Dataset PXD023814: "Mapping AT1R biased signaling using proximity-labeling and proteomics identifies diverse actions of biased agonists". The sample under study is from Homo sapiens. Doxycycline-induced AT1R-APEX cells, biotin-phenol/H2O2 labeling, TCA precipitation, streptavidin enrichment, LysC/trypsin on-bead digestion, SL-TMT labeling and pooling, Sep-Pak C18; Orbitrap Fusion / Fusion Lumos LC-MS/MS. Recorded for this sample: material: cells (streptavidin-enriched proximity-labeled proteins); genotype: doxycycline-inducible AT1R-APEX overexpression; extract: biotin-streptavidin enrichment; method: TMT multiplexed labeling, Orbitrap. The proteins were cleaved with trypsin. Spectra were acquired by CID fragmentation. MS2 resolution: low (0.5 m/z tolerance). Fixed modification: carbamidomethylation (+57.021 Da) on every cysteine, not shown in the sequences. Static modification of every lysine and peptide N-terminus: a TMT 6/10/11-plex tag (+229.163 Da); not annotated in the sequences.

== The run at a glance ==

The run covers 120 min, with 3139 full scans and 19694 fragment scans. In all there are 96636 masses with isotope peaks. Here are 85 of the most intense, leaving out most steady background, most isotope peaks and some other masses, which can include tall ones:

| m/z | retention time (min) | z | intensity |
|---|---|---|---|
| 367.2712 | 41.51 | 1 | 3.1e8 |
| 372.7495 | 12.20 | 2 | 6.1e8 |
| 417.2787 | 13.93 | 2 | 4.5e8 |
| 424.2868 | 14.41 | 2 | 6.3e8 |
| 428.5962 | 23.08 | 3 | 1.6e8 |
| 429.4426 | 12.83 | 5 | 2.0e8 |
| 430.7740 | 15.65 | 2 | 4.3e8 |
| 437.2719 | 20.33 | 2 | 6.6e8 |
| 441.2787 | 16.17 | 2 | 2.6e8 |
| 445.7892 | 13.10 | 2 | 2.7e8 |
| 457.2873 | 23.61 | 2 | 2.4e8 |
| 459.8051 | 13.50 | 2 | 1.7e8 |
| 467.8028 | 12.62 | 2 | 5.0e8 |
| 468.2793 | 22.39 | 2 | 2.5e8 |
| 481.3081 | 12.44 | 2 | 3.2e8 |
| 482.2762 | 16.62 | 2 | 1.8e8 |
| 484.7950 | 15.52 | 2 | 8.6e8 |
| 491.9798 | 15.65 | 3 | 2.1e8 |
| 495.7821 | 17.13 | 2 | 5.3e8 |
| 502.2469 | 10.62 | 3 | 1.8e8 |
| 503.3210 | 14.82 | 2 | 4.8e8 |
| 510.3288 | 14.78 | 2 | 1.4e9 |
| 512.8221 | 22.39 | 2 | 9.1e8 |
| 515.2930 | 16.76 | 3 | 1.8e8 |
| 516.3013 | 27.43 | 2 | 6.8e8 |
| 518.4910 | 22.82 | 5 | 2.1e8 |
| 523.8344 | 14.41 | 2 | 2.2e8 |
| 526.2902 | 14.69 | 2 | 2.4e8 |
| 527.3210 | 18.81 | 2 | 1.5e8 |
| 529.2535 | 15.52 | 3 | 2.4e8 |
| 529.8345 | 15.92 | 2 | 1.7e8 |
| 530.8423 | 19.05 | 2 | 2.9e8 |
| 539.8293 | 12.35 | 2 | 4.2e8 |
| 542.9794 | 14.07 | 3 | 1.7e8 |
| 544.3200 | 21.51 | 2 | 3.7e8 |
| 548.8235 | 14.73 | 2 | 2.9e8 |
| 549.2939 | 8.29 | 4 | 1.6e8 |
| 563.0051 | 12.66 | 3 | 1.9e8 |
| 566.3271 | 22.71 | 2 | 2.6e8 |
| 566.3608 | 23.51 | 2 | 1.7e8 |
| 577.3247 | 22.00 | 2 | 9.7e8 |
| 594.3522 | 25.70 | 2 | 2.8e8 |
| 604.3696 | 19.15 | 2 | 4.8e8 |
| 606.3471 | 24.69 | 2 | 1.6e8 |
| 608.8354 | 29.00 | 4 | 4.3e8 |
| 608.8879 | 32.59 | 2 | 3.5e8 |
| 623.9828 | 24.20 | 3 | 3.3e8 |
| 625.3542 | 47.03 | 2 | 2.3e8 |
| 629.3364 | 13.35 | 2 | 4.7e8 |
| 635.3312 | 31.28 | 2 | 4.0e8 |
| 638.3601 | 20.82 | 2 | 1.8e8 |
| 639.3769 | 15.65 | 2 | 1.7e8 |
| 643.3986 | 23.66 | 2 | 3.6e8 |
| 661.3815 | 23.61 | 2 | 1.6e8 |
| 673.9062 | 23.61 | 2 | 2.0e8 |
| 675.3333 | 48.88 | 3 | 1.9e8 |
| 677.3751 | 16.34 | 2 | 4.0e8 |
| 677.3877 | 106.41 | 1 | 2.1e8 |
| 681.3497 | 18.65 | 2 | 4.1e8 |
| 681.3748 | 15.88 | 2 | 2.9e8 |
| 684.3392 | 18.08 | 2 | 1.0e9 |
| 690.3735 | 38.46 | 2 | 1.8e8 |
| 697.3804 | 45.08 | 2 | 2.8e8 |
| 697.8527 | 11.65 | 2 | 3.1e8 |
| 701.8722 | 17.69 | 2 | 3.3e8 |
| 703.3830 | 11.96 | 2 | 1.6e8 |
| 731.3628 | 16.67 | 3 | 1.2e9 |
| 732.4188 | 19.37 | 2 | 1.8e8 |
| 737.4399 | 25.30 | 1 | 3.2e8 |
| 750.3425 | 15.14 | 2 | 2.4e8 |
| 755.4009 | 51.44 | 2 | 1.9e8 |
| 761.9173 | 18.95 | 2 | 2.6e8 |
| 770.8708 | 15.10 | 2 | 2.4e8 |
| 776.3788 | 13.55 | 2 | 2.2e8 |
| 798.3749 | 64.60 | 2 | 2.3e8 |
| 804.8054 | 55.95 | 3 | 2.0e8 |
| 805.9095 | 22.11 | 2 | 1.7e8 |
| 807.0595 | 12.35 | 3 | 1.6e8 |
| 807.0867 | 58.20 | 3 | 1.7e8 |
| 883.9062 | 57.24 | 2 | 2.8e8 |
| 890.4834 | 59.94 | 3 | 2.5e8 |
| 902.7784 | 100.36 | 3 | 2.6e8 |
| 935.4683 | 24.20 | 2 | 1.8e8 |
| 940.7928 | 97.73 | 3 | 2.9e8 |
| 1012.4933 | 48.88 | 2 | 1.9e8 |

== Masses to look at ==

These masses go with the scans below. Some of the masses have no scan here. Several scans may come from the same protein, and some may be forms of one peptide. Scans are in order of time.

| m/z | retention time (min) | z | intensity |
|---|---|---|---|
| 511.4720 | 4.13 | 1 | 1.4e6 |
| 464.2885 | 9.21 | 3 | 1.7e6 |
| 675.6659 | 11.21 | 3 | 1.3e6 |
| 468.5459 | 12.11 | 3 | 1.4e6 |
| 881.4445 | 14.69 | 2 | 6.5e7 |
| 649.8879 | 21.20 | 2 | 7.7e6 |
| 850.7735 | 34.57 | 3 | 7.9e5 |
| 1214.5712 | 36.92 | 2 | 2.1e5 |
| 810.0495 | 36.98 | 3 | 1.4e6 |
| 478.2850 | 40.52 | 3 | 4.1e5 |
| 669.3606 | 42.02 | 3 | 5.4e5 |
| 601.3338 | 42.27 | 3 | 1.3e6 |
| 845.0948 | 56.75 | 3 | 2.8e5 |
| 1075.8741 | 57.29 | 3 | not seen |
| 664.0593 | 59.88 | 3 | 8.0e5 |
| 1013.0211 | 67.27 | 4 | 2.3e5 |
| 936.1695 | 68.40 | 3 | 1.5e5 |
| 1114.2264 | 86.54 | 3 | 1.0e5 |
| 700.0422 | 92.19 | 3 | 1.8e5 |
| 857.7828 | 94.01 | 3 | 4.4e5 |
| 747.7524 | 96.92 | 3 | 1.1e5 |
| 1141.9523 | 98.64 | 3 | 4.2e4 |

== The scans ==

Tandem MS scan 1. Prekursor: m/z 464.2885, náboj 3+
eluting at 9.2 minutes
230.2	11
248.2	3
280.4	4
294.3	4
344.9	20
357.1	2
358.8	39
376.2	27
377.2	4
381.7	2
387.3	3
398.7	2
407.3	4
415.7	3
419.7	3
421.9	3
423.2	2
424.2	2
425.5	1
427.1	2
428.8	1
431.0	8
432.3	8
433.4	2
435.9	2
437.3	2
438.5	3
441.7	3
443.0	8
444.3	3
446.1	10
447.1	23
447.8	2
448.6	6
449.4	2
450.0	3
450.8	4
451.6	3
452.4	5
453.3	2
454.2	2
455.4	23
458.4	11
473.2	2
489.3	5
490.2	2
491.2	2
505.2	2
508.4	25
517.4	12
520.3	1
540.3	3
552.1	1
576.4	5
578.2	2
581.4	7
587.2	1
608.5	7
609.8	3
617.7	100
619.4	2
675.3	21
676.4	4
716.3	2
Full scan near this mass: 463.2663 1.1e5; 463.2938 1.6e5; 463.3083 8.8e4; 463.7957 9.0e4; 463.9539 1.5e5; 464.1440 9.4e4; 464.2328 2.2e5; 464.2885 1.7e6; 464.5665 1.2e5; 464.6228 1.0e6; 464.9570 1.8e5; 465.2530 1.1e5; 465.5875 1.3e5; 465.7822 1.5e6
Proposed peptide: unidentified

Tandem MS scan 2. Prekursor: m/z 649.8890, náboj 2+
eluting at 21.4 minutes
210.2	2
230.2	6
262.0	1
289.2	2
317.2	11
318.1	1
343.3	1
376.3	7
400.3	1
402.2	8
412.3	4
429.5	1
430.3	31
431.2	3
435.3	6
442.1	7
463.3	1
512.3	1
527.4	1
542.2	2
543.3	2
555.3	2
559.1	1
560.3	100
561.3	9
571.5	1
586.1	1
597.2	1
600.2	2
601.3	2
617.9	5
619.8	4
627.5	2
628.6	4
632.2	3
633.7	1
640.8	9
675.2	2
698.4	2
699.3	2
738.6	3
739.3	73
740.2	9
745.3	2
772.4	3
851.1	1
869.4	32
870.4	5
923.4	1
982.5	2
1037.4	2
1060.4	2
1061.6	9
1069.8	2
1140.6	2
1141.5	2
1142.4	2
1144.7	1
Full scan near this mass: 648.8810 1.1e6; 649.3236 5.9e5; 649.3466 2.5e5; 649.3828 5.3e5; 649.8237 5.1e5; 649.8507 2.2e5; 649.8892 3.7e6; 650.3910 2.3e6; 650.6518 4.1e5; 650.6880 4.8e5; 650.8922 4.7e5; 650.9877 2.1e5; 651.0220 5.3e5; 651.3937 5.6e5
Proposed peptide: SLPPDPSK (0.99)
Annotated peaks: y1 376.3, y2 463.3, y3 560.3, y4 675.2, y5 772.4, y6 869.4, y6 2+ 435.3, y7 982.5, b1 317.2, b2 430.3, b5 739.3, y3-NH3 543.3, b2-H2O 412.3, a2 402.2, parent-H2O 2+ 640.8, b2 13C 431.2, y3 13C 561.3, b5 13C 740.2, y6 13C 870.4

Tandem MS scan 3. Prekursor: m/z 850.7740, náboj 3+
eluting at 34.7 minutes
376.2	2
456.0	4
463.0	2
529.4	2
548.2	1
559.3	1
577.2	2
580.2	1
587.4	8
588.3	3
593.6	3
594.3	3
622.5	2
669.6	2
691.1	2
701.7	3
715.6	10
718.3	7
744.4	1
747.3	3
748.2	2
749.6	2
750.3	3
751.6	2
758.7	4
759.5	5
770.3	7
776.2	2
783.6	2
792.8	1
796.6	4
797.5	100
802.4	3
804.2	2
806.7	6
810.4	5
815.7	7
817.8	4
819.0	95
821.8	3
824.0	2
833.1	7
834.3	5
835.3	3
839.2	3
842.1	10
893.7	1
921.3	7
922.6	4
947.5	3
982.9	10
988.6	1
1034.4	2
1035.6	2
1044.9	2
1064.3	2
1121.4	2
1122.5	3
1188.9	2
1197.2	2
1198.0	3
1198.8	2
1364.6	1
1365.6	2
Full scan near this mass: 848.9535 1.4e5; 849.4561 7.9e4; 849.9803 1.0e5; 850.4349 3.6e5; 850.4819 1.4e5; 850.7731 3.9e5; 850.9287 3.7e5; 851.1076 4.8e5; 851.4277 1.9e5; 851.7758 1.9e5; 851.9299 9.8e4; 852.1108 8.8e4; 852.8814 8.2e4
Proposed peptide: KPPEFEGGESLSSGNLCQR (0.99)
Annotated peaks: y8 921.3, y9 1034.4, y10 1121.4, y18 2+ 982.9, b1 587.4, b9 2+ 715.6, b1 13C 588.3

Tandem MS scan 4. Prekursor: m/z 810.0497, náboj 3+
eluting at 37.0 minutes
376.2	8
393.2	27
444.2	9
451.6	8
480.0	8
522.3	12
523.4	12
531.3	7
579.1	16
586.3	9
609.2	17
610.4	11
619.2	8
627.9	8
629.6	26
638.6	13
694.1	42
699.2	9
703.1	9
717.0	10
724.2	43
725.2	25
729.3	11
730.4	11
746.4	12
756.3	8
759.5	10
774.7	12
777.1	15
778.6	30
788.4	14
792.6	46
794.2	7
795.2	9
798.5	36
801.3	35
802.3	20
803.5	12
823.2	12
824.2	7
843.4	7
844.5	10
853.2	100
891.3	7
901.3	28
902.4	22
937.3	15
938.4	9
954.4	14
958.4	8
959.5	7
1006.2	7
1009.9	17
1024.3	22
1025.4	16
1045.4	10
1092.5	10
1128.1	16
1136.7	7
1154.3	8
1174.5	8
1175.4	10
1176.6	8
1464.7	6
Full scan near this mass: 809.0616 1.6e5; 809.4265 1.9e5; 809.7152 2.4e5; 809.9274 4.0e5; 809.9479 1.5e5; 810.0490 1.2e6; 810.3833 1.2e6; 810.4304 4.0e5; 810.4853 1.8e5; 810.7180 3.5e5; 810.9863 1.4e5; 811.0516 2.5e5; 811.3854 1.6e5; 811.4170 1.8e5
Proposed peptide: ELNSEVGSETESNVDSEFAR (0.99)
Annotated peaks: y3 393.2, y4 522.3, y5 609.2, y6 724.2, y7 823.2, y8 937.3, y9 1024.3, y11 2+ 627.9, b3 586.3, b6 901.3, b7 958.4, b8 1045.4, b9 1174.5, b11 2+ 703.1, b12 2+ 746.4, b14 2+ 853.2, b16 2+ 954.4, b18 2+ 1092.5, b11-H2O 2+ 694.1, b13-H2O 2+ 794.2, a2 444.2, y6 13C 725.2, y7 13C 824.2, y8 13C 938.4, y9 13C 1025.4

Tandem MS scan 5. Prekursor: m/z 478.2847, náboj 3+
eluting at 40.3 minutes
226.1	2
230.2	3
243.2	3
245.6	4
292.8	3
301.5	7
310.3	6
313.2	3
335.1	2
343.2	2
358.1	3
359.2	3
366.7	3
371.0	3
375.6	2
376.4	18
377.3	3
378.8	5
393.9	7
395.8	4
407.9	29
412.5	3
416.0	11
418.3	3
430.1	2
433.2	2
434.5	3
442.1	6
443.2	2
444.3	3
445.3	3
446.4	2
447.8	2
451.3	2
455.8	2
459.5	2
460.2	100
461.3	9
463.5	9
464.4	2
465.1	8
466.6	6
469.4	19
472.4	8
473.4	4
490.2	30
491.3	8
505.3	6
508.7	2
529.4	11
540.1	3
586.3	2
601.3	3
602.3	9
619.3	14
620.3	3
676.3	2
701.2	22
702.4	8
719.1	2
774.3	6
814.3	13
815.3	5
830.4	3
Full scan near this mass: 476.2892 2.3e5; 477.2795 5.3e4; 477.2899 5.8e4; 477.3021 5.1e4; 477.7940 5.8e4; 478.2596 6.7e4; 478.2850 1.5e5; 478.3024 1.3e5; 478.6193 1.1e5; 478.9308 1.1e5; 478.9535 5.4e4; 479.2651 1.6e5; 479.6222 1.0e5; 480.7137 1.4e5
Proposed peptide: LSVGDIENK (0.99)
Annotated peaks: y1 376.4, y2 490.2, y3 619.3, y4 2+ 366.7, b1 343.2, b2 430.1, b4 586.3, b5 701.2, b6 814.3, b6 2+ 407.9, y3-H2O 601.3, y3-NH3 602.3, b7-H2O 2+ 463.5, b8 2+ or b3 529.4, y1 13C 377.3, y2 13C 491.3, y3 13C 620.3, b5 13C 702.4, b6 13C 815.3

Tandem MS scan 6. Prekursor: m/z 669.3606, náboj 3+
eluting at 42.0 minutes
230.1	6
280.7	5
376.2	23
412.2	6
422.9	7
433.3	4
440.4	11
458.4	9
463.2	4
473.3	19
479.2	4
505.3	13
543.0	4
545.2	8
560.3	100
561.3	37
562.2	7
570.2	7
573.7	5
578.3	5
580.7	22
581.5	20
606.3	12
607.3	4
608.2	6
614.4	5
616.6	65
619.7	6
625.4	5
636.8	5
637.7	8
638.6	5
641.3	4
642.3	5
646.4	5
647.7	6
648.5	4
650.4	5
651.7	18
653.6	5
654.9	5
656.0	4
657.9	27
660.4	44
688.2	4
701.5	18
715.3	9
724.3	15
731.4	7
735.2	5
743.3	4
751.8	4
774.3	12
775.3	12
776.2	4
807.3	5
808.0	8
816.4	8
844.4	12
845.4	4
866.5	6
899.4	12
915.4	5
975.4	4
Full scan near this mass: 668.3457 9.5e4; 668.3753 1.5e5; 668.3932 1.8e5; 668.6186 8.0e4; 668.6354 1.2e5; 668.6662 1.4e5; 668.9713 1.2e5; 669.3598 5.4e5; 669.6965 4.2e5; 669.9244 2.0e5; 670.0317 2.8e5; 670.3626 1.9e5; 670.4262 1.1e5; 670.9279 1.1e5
Proposed peptide: DMQGLSLDAASQPSK (0.99)
Annotated peaks: y1 376.2, y2 463.2, y3 560.3, y4 688.2, b5 774.3, b8 2+ 545.2, b9 2+ 580.7, b12 2+ 724.3, y7-H2O 899.4, b6-NH3 844.4, y10 2+ or b10 2+ 616.6, y3 13C 561.3, b6-NH3 13C 845.4

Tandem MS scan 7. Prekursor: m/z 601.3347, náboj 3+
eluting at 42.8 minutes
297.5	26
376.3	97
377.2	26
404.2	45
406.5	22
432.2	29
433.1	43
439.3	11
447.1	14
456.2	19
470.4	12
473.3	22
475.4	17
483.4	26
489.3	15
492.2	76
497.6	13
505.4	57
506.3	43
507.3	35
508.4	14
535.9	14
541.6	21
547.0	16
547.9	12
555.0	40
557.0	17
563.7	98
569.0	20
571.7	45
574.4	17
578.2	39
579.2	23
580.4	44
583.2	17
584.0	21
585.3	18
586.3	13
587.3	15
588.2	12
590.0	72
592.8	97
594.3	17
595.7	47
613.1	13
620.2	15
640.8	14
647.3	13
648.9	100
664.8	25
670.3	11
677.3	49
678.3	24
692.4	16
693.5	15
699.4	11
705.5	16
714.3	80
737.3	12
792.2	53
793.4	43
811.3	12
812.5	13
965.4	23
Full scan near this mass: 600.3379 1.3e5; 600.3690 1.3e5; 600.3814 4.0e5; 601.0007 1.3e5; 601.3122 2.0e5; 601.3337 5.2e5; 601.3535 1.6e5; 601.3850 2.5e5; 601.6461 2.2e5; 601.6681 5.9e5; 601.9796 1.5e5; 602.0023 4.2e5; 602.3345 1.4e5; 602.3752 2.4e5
Proposed peptide: ILHVNGFN(deam)GDEK (0.45) or ILHVN(deam)GFNGDEK (0.40)
Annotated peaks, taking the likeliest candidate: y1 376.3, y2 505.4, y3 620.2, y4 677.3, y5 792.2, y6 2+ 470.4, b2 456.2, b4 692.4, b6 2+ 432.2, b8 2+ 563.7, b11 2+ 714.3, parent-H2O 3+ 595.7, y1 13C 377.2, y4 13C 678.3

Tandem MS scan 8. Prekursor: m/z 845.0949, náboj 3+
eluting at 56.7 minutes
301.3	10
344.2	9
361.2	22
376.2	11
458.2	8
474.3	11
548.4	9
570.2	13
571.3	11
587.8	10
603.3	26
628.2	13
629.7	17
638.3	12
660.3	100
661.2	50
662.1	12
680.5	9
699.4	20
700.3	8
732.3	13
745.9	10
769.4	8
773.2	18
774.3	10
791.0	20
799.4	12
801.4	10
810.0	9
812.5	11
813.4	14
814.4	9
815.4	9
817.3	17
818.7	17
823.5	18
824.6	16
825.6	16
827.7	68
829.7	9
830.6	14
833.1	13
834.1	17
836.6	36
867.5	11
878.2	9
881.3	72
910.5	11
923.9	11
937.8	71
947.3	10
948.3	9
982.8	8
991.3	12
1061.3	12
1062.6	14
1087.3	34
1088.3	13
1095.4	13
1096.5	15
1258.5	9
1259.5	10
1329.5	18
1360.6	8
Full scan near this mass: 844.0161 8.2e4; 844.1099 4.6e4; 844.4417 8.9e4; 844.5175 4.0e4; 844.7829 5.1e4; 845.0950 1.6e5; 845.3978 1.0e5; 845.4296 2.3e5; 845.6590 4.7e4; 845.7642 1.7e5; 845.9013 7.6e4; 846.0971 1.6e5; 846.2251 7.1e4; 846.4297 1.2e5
Proposed peptide: APGDYDVNITYGGAHIPGSPFR (0.90)
Annotated peaks: y6 660.3, y7 773.2, y8 910.5, y11 1095.4, y11 2+ 548.4, y12 1258.5, y12 2+ 629.7, y13 2+ 680.5, y18 2+ 982.8, b1 301.3, b4 570.2, b7 947.3, b8 1061.3, b14 2+ 812.5, b15 2+ 881.3, b16 2+ 937.8, y6 13C 661.2, y7 13C 774.3

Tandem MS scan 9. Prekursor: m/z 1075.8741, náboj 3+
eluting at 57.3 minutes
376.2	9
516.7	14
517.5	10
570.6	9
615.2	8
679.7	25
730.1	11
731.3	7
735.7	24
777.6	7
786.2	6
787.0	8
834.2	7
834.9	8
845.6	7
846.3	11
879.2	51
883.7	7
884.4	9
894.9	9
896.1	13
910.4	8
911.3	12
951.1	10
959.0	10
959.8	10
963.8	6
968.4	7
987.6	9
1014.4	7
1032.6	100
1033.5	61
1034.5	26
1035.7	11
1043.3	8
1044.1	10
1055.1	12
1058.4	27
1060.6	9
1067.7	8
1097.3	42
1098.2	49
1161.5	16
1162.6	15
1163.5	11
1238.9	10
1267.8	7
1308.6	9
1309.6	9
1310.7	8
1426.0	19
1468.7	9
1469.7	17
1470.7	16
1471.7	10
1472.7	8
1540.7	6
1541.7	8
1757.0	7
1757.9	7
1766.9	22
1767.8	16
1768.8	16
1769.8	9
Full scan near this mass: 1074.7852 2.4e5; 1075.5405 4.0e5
Proposed peptide: AYHEQLSVAEITNACFEPANQM(ox)VK at M+1 (0.90)
Annotated peaks: y1 376.2, y7 2+ 516.7, y8 1161.5, y9 1308.6, y10 1468.7, b7 1058.4, b9 2+ 615.2, b12 2+ 786.2, b14 1757.0, b14 2+ 879.2, b15 2+ 959.0, b17 2+ 1097.3, y5-H2O 846.3, b12-H2O 2+ 777.6, b13-H2O 2+ 834.2, b16 2+ or y7 1032.6, y9 13C 1309.6, b14 13C 1757.9

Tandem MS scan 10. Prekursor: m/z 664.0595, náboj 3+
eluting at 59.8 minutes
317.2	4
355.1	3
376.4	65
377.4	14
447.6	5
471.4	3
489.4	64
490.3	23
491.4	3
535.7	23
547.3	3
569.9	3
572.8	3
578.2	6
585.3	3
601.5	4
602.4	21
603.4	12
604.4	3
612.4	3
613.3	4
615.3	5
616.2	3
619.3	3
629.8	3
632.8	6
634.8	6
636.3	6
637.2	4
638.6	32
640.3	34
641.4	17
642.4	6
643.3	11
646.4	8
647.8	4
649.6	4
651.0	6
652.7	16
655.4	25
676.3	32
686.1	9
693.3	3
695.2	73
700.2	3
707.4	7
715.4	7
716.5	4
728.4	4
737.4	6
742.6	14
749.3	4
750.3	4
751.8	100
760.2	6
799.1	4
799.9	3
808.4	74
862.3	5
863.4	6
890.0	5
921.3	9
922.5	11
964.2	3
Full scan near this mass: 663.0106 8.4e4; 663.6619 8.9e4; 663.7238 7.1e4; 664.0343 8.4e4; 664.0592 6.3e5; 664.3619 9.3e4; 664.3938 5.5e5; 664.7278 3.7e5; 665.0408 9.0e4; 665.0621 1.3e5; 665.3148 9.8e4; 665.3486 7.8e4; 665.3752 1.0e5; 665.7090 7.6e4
Proposed peptide: SPPEPPSPQEILIK (0.99)
Annotated peaks: y1 376.4, y2 489.4, y3 602.4, y4 715.4, y7 2+ 535.7, y10 2+ 676.3, b1 317.2, b4 640.3, b5 737.4, b7 921.3, b10 2+ 638.6, b11 2+ 695.2, b12 2+ 751.8, b13 2+ 808.4, b11-H2O 2+ 686.1, b12-H2O 2+ 742.6, y1 13C 377.4, y2 13C 490.3, b4 13C 641.4, y4 13C 716.5

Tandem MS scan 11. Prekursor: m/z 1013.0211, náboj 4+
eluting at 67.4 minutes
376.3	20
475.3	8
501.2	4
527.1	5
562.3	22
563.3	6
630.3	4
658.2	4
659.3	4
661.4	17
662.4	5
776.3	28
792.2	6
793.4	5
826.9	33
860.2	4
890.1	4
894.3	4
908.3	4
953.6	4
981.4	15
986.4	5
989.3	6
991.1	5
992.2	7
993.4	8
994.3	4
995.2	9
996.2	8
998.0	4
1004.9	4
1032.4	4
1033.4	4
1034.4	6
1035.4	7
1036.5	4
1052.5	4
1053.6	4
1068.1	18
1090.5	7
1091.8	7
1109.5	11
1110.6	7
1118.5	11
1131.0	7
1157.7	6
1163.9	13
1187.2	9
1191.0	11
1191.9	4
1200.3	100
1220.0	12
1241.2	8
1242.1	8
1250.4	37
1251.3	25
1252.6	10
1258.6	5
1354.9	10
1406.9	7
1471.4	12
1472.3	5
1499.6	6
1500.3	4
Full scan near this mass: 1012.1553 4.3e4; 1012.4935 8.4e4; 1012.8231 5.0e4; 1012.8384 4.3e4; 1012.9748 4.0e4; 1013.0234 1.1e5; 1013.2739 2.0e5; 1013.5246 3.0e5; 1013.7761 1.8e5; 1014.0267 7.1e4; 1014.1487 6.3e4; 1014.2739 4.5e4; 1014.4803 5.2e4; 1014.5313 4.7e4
Proposed peptide: TGLVEPVNVVDNGDGTHTVTYTPSQEGPYMVSVK (0.90)
Annotated peaks: y1 376.3, y2 475.3, y3 562.3, y4 661.4, y7 1052.5, y8 1109.5, y13 2+ 826.9, b3 501.2, b22 2+ 1250.4, b22-H2O 2+ 1241.2, b21-H2O 2+ or b21-NH3 2+ 1191.0, y3 13C 563.3, y4 13C 662.4

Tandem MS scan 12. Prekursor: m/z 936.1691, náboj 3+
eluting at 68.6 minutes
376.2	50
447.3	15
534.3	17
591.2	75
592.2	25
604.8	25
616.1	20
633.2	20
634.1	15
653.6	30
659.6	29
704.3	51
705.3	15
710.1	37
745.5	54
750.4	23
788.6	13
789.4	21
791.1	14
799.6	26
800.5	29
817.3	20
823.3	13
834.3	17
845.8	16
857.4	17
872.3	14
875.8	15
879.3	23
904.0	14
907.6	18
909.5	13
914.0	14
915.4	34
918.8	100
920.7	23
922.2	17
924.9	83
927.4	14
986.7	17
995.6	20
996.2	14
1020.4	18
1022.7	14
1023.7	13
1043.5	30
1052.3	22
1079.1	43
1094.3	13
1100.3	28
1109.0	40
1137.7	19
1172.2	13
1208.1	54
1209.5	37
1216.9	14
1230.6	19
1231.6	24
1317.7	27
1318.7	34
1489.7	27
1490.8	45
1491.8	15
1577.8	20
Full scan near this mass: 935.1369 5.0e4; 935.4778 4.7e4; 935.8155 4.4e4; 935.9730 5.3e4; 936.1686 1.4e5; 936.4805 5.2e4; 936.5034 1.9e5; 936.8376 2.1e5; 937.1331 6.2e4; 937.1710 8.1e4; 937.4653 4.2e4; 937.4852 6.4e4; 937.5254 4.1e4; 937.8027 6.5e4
Proposed peptide: DYEIESQNPLASPTNTLLGSAK (0.99)
Annotated peaks: y1 376.2, y2 447.3, y3 534.3, y4 591.2, y5 704.3, y6 817.3, y7 918.8, y10 1230.6, y10 2+ 616.1, y11 1317.7, y11 2+ 659.6, y15 2+ 857.4, y21 2+ 1231.6, b4 750.4, b7 1094.3, b10 2+ 710.1, b11 1489.7, b11 2+ 745.5, b16 2+ 995.6, b17 2+ 1052.3, b18 2+ 1109.0, y14-H2O 2+ 791.1, b16-H2O 2+ 986.7, y4 13C 592.2, y5 13C 705.3

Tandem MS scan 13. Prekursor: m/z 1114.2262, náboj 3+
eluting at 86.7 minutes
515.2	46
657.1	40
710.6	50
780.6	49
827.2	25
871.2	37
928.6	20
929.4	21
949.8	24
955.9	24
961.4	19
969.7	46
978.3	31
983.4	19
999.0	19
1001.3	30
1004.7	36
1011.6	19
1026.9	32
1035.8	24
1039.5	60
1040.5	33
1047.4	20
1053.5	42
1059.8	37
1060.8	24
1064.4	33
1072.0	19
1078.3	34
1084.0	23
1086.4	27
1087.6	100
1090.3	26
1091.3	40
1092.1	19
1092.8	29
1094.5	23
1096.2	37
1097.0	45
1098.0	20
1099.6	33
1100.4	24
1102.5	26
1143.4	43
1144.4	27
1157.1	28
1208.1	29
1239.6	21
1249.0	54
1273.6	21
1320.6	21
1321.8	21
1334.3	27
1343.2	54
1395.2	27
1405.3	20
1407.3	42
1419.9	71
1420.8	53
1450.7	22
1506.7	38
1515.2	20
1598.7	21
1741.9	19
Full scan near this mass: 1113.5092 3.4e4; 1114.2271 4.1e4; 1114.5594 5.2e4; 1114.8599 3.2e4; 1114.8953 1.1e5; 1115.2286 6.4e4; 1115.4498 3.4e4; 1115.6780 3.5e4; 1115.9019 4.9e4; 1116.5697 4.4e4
Proposed peptide: VGEPGQAGNPALVSAYGTGLEGGTTGIQSEFF (0.90)
Annotated peaks: y5 657.1, y7 827.2, y10 1086.4, y11 1143.4, b3 515.2, b9 1039.5, b12 1320.6, b14 1506.7, b16 2+ 871.2, b18 2+ 949.8, b19 2+ 978.3, b21 2+ 1099.6, b27 2+ 1343.2, b30 2+ 1515.2, b19-H2O 2+ 969.7, b9 13C 1040.5, y11 13C 1144.4, b12 13C 1321.8

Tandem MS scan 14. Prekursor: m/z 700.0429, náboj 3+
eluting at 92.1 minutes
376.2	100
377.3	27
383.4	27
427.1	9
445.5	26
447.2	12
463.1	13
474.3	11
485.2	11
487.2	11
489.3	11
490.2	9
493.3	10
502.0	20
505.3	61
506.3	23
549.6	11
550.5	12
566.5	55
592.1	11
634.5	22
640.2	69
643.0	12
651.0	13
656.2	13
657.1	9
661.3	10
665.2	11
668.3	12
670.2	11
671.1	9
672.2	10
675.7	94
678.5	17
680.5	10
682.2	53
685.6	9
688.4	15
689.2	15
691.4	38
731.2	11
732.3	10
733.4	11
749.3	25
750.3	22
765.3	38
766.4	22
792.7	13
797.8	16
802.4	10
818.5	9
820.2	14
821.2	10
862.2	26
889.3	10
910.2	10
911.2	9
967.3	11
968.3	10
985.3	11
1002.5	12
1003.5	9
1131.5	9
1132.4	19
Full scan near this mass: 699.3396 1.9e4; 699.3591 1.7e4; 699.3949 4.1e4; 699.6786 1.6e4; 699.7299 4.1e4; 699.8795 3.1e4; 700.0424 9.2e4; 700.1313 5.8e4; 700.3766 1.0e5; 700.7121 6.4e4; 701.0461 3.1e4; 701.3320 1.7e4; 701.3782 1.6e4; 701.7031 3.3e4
Proposed peptide: LAAFADALEFADEEK (0.99)
Annotated peaks: y1 376.2, y2 505.3, y4 749.3, b3 485.2, b6 818.5, b8 1002.5, b8 2+ 502.0, b9 1131.5, b9 2+ 566.5, b10 2+ 640.2, b11 2+ 675.7, b14 2+ 862.2, y2-H2O 487.2, y5-H2O 802.4, y1 13C 377.3, y2 13C 506.3, b8 13C 1003.5

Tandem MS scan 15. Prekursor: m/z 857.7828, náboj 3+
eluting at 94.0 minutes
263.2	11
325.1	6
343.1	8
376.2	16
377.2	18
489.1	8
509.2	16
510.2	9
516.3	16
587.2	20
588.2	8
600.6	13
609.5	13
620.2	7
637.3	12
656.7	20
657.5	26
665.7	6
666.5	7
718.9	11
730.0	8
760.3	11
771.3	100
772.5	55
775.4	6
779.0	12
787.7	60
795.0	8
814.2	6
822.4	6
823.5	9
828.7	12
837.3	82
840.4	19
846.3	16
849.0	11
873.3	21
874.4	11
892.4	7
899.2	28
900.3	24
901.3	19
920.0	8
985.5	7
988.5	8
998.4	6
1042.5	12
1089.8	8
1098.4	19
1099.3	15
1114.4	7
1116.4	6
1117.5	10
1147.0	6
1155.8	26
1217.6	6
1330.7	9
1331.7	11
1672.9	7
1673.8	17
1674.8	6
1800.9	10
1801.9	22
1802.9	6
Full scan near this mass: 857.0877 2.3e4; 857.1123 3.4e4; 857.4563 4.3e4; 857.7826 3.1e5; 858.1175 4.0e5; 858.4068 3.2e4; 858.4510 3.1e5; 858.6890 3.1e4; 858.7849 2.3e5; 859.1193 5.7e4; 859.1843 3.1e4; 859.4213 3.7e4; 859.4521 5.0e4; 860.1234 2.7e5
Proposed peptide: ATNPFLNETLQDVQPSPINPF (0.99)
Annotated peaks: y2 263.2, y3 377.2, y5 587.2, y7 771.3, y8 899.2, y9 998.4, b3 516.3, b5 760.3, b6 873.3, b8 1116.4, b9 1217.6, b9 2+ 609.5, b10 1330.7, b10 2+ 665.7, b11 2+ 730.0, b12 2+ 787.7, b13 1672.9, b13 2+ 837.3, b14 1800.9, b10-H2O 2+ 656.7, b18 2+ or b8-H2O 1098.4, y5 13C 588.2, y7 13C 772.5, b6 13C 874.4

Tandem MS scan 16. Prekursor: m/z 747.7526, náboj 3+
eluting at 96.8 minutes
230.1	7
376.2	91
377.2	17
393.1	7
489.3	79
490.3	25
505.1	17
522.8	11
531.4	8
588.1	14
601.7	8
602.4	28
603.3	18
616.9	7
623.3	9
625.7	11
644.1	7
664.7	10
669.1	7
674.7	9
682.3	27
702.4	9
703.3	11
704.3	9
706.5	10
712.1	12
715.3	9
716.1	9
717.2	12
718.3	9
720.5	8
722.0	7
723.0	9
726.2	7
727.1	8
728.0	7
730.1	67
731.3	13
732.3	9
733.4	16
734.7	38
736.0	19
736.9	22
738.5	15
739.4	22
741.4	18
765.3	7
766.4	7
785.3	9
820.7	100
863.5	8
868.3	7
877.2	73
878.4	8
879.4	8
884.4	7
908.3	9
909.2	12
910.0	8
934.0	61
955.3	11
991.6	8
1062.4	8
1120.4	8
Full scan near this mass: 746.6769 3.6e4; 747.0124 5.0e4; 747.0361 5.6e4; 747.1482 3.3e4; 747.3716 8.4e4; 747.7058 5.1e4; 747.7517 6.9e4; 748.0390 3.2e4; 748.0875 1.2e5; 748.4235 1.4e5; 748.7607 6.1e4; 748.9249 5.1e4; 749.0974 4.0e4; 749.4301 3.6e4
Proposed peptide: VSDFLAEEEINYILK (0.99)
Annotated peaks: y1 376.2, y2 489.3, y3 602.4, y4 765.3, y5 879.4, y10 2+ 726.2, b3 531.4, b7 991.6, b8 1120.4, b11 2+ 739.4, b12 2+ 820.7, b13 2+ 877.2, b11-H2O 2+ 730.1, b9 2+ or y8 2+ 625.7, y1 13C 377.2, y2 13C 490.3

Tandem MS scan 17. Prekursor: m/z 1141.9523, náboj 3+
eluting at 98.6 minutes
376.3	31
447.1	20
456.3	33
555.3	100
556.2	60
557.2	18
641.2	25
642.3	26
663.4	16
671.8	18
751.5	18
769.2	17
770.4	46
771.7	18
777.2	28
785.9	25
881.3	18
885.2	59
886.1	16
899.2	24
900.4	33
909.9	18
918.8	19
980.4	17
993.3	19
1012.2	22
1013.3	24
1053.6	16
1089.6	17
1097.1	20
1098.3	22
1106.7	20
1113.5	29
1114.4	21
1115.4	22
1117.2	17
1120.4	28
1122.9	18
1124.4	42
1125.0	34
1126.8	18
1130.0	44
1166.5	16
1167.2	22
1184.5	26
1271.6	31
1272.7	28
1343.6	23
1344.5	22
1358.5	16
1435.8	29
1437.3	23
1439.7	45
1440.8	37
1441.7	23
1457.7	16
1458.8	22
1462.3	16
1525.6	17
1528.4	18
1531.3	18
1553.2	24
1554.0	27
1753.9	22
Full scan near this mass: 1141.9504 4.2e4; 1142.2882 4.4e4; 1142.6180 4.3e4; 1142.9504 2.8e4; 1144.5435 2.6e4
Proposed peptide: LLVPVNDADSADISTLLDASATLEEGHAK (0.99)
Annotated peaks: y1 376.3, y2 447.1, y4 641.2, y5 770.4, y6 899.2, y8 1113.5, y9 1184.5, y10 1271.6, y11 2+ 671.8, y12 1457.7, y17 2+ 993.3, y20 2+ 1130.0, b2 456.3, b3 555.3, b5 751.5, b7 980.4, b9 1166.5, b12 1439.7, y13 2+ or y21-H2O 3+ 785.9, b20 2+ or y20-H2O 2+ 1120.4, y8 13C 1114.4, y10 13C 1272.7, b12 13C 1440.8

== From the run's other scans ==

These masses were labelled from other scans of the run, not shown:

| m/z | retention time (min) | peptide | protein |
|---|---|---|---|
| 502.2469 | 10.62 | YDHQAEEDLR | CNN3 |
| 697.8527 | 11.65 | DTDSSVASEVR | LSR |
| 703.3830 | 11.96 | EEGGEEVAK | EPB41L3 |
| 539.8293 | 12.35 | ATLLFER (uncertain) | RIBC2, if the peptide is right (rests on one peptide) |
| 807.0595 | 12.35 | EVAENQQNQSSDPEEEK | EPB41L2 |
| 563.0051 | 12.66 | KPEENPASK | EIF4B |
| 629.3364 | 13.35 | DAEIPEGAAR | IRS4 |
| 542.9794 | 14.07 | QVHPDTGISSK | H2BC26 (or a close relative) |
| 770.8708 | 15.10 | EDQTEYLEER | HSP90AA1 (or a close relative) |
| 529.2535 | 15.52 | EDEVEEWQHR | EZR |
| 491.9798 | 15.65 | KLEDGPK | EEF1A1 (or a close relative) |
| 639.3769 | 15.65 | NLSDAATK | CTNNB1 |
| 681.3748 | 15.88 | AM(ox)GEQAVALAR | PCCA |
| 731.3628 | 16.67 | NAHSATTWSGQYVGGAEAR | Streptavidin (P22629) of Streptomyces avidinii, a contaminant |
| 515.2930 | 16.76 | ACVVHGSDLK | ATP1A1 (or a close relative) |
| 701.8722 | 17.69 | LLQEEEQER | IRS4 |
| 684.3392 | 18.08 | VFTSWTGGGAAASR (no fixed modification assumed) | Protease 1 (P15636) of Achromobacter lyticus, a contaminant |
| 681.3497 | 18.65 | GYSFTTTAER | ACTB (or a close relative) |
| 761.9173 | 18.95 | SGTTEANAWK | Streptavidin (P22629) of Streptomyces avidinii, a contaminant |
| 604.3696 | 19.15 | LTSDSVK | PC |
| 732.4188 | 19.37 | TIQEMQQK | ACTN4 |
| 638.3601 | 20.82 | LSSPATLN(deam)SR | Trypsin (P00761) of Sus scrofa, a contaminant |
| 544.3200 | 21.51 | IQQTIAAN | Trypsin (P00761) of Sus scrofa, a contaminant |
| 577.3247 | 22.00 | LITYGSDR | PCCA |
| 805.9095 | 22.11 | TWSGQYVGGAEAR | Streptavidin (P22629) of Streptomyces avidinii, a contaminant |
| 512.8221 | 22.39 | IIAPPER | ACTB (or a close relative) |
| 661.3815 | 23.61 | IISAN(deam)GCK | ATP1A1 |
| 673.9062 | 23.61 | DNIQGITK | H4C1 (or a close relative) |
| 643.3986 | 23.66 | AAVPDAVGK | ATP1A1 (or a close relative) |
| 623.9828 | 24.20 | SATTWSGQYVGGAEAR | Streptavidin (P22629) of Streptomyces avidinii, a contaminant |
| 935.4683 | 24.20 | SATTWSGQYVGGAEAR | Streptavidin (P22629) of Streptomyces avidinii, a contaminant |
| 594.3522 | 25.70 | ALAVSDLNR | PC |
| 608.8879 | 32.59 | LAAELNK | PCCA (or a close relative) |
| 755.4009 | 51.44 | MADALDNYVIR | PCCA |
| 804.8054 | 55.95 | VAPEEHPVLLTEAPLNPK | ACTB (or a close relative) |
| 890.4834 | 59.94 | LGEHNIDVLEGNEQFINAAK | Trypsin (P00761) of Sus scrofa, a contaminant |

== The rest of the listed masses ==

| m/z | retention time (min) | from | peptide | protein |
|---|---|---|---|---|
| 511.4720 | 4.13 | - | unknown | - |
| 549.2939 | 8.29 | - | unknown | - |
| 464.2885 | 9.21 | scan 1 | unknown | - |
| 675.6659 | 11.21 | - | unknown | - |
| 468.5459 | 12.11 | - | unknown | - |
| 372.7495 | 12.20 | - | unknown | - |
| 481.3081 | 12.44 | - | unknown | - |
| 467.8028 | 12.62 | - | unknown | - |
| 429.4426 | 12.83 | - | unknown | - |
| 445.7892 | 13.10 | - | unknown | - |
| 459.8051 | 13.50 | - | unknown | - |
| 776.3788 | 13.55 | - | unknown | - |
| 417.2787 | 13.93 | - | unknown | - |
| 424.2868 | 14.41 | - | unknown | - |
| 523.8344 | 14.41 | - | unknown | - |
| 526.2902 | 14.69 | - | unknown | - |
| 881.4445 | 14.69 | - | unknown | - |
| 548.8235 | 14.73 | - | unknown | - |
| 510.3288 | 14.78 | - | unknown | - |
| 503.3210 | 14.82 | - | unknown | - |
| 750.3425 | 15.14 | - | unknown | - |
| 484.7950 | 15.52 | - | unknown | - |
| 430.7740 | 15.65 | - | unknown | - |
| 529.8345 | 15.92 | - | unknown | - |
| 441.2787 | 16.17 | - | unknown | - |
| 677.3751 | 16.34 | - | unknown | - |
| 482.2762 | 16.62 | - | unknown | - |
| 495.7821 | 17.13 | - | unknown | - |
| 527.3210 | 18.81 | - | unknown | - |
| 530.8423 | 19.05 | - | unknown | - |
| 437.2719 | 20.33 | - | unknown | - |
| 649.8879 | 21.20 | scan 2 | SLPPDPSK | FLNB |
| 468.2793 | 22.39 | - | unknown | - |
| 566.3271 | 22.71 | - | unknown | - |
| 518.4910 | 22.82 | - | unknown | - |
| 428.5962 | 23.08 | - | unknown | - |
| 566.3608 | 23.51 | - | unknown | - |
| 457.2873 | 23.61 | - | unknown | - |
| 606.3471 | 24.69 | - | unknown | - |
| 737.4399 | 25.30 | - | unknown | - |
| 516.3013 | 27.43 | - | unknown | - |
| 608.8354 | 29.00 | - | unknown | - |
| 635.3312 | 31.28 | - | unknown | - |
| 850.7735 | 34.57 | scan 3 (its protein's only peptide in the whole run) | KPPEFEGGESLSSGNLCQR | MARK1 (rests on one peptide) |
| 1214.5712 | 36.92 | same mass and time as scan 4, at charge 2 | ELNSEVGSETESNVDSEFAR | DTNA |
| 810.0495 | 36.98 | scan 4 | ELNSEVGSETESNVDSEFAR | DTNA |
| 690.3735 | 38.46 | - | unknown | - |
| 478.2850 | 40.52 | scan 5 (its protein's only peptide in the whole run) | LSVGDIENK | SLC20A1 (rests on one peptide) |
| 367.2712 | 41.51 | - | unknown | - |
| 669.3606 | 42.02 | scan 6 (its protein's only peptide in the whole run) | DMQGLSLDAASQPSK | MVB12A (rests on one peptide) |
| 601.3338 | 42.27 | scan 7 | ILHVNGFN(deam)GDEK (site uncertain) | a variant or close relative of GNAS |
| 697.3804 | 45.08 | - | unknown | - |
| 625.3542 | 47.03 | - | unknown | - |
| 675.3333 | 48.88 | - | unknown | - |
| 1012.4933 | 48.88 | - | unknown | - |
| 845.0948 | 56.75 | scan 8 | APGDYDVNITYGGAHIPGSPFR | FLNB |
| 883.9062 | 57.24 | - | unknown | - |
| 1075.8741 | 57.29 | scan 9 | AYHEQLSVAEITNACFEPANQM(ox)VK at M+1 | TUBA1B (or a close relative) |
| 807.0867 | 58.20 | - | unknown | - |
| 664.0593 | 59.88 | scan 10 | SPPEPPSPQEILIK | FAM171A2 |
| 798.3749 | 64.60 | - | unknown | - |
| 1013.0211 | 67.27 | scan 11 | TGLVEPVNVVDNGDGTHTVTYTPSQEGPYMVSVK | a variant or close relative of FLNB |
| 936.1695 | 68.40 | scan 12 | DYEIESQNPLASPTNTLLGSAK | NUFIP2 |
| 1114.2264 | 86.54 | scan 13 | VGEPGQAGNPALVSAYGTGLEGGTTGIQSEFF | FLNB |
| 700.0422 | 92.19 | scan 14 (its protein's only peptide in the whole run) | LAAFADALEFADEEK | NOL9 (rests on one peptide) |
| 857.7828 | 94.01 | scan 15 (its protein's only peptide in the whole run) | ATNPFLNETLQDVQPSPINPF | STON2 (rests on one peptide) |
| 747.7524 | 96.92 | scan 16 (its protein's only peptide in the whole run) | VSDFLAEEEINYILK | FAM83B (rests on one peptide) |
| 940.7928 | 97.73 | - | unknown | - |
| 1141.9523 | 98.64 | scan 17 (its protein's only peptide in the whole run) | LLVPVNDADSADISTLLDASATLEEGHAK | TNFRSF10D (rests on one peptide) |
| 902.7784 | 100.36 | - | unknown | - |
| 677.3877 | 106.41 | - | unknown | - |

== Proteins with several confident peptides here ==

- Scans 2, 8, 11 and 13: 4 peptides of Filamin-B (FLNB, O75369) or of its close relatives.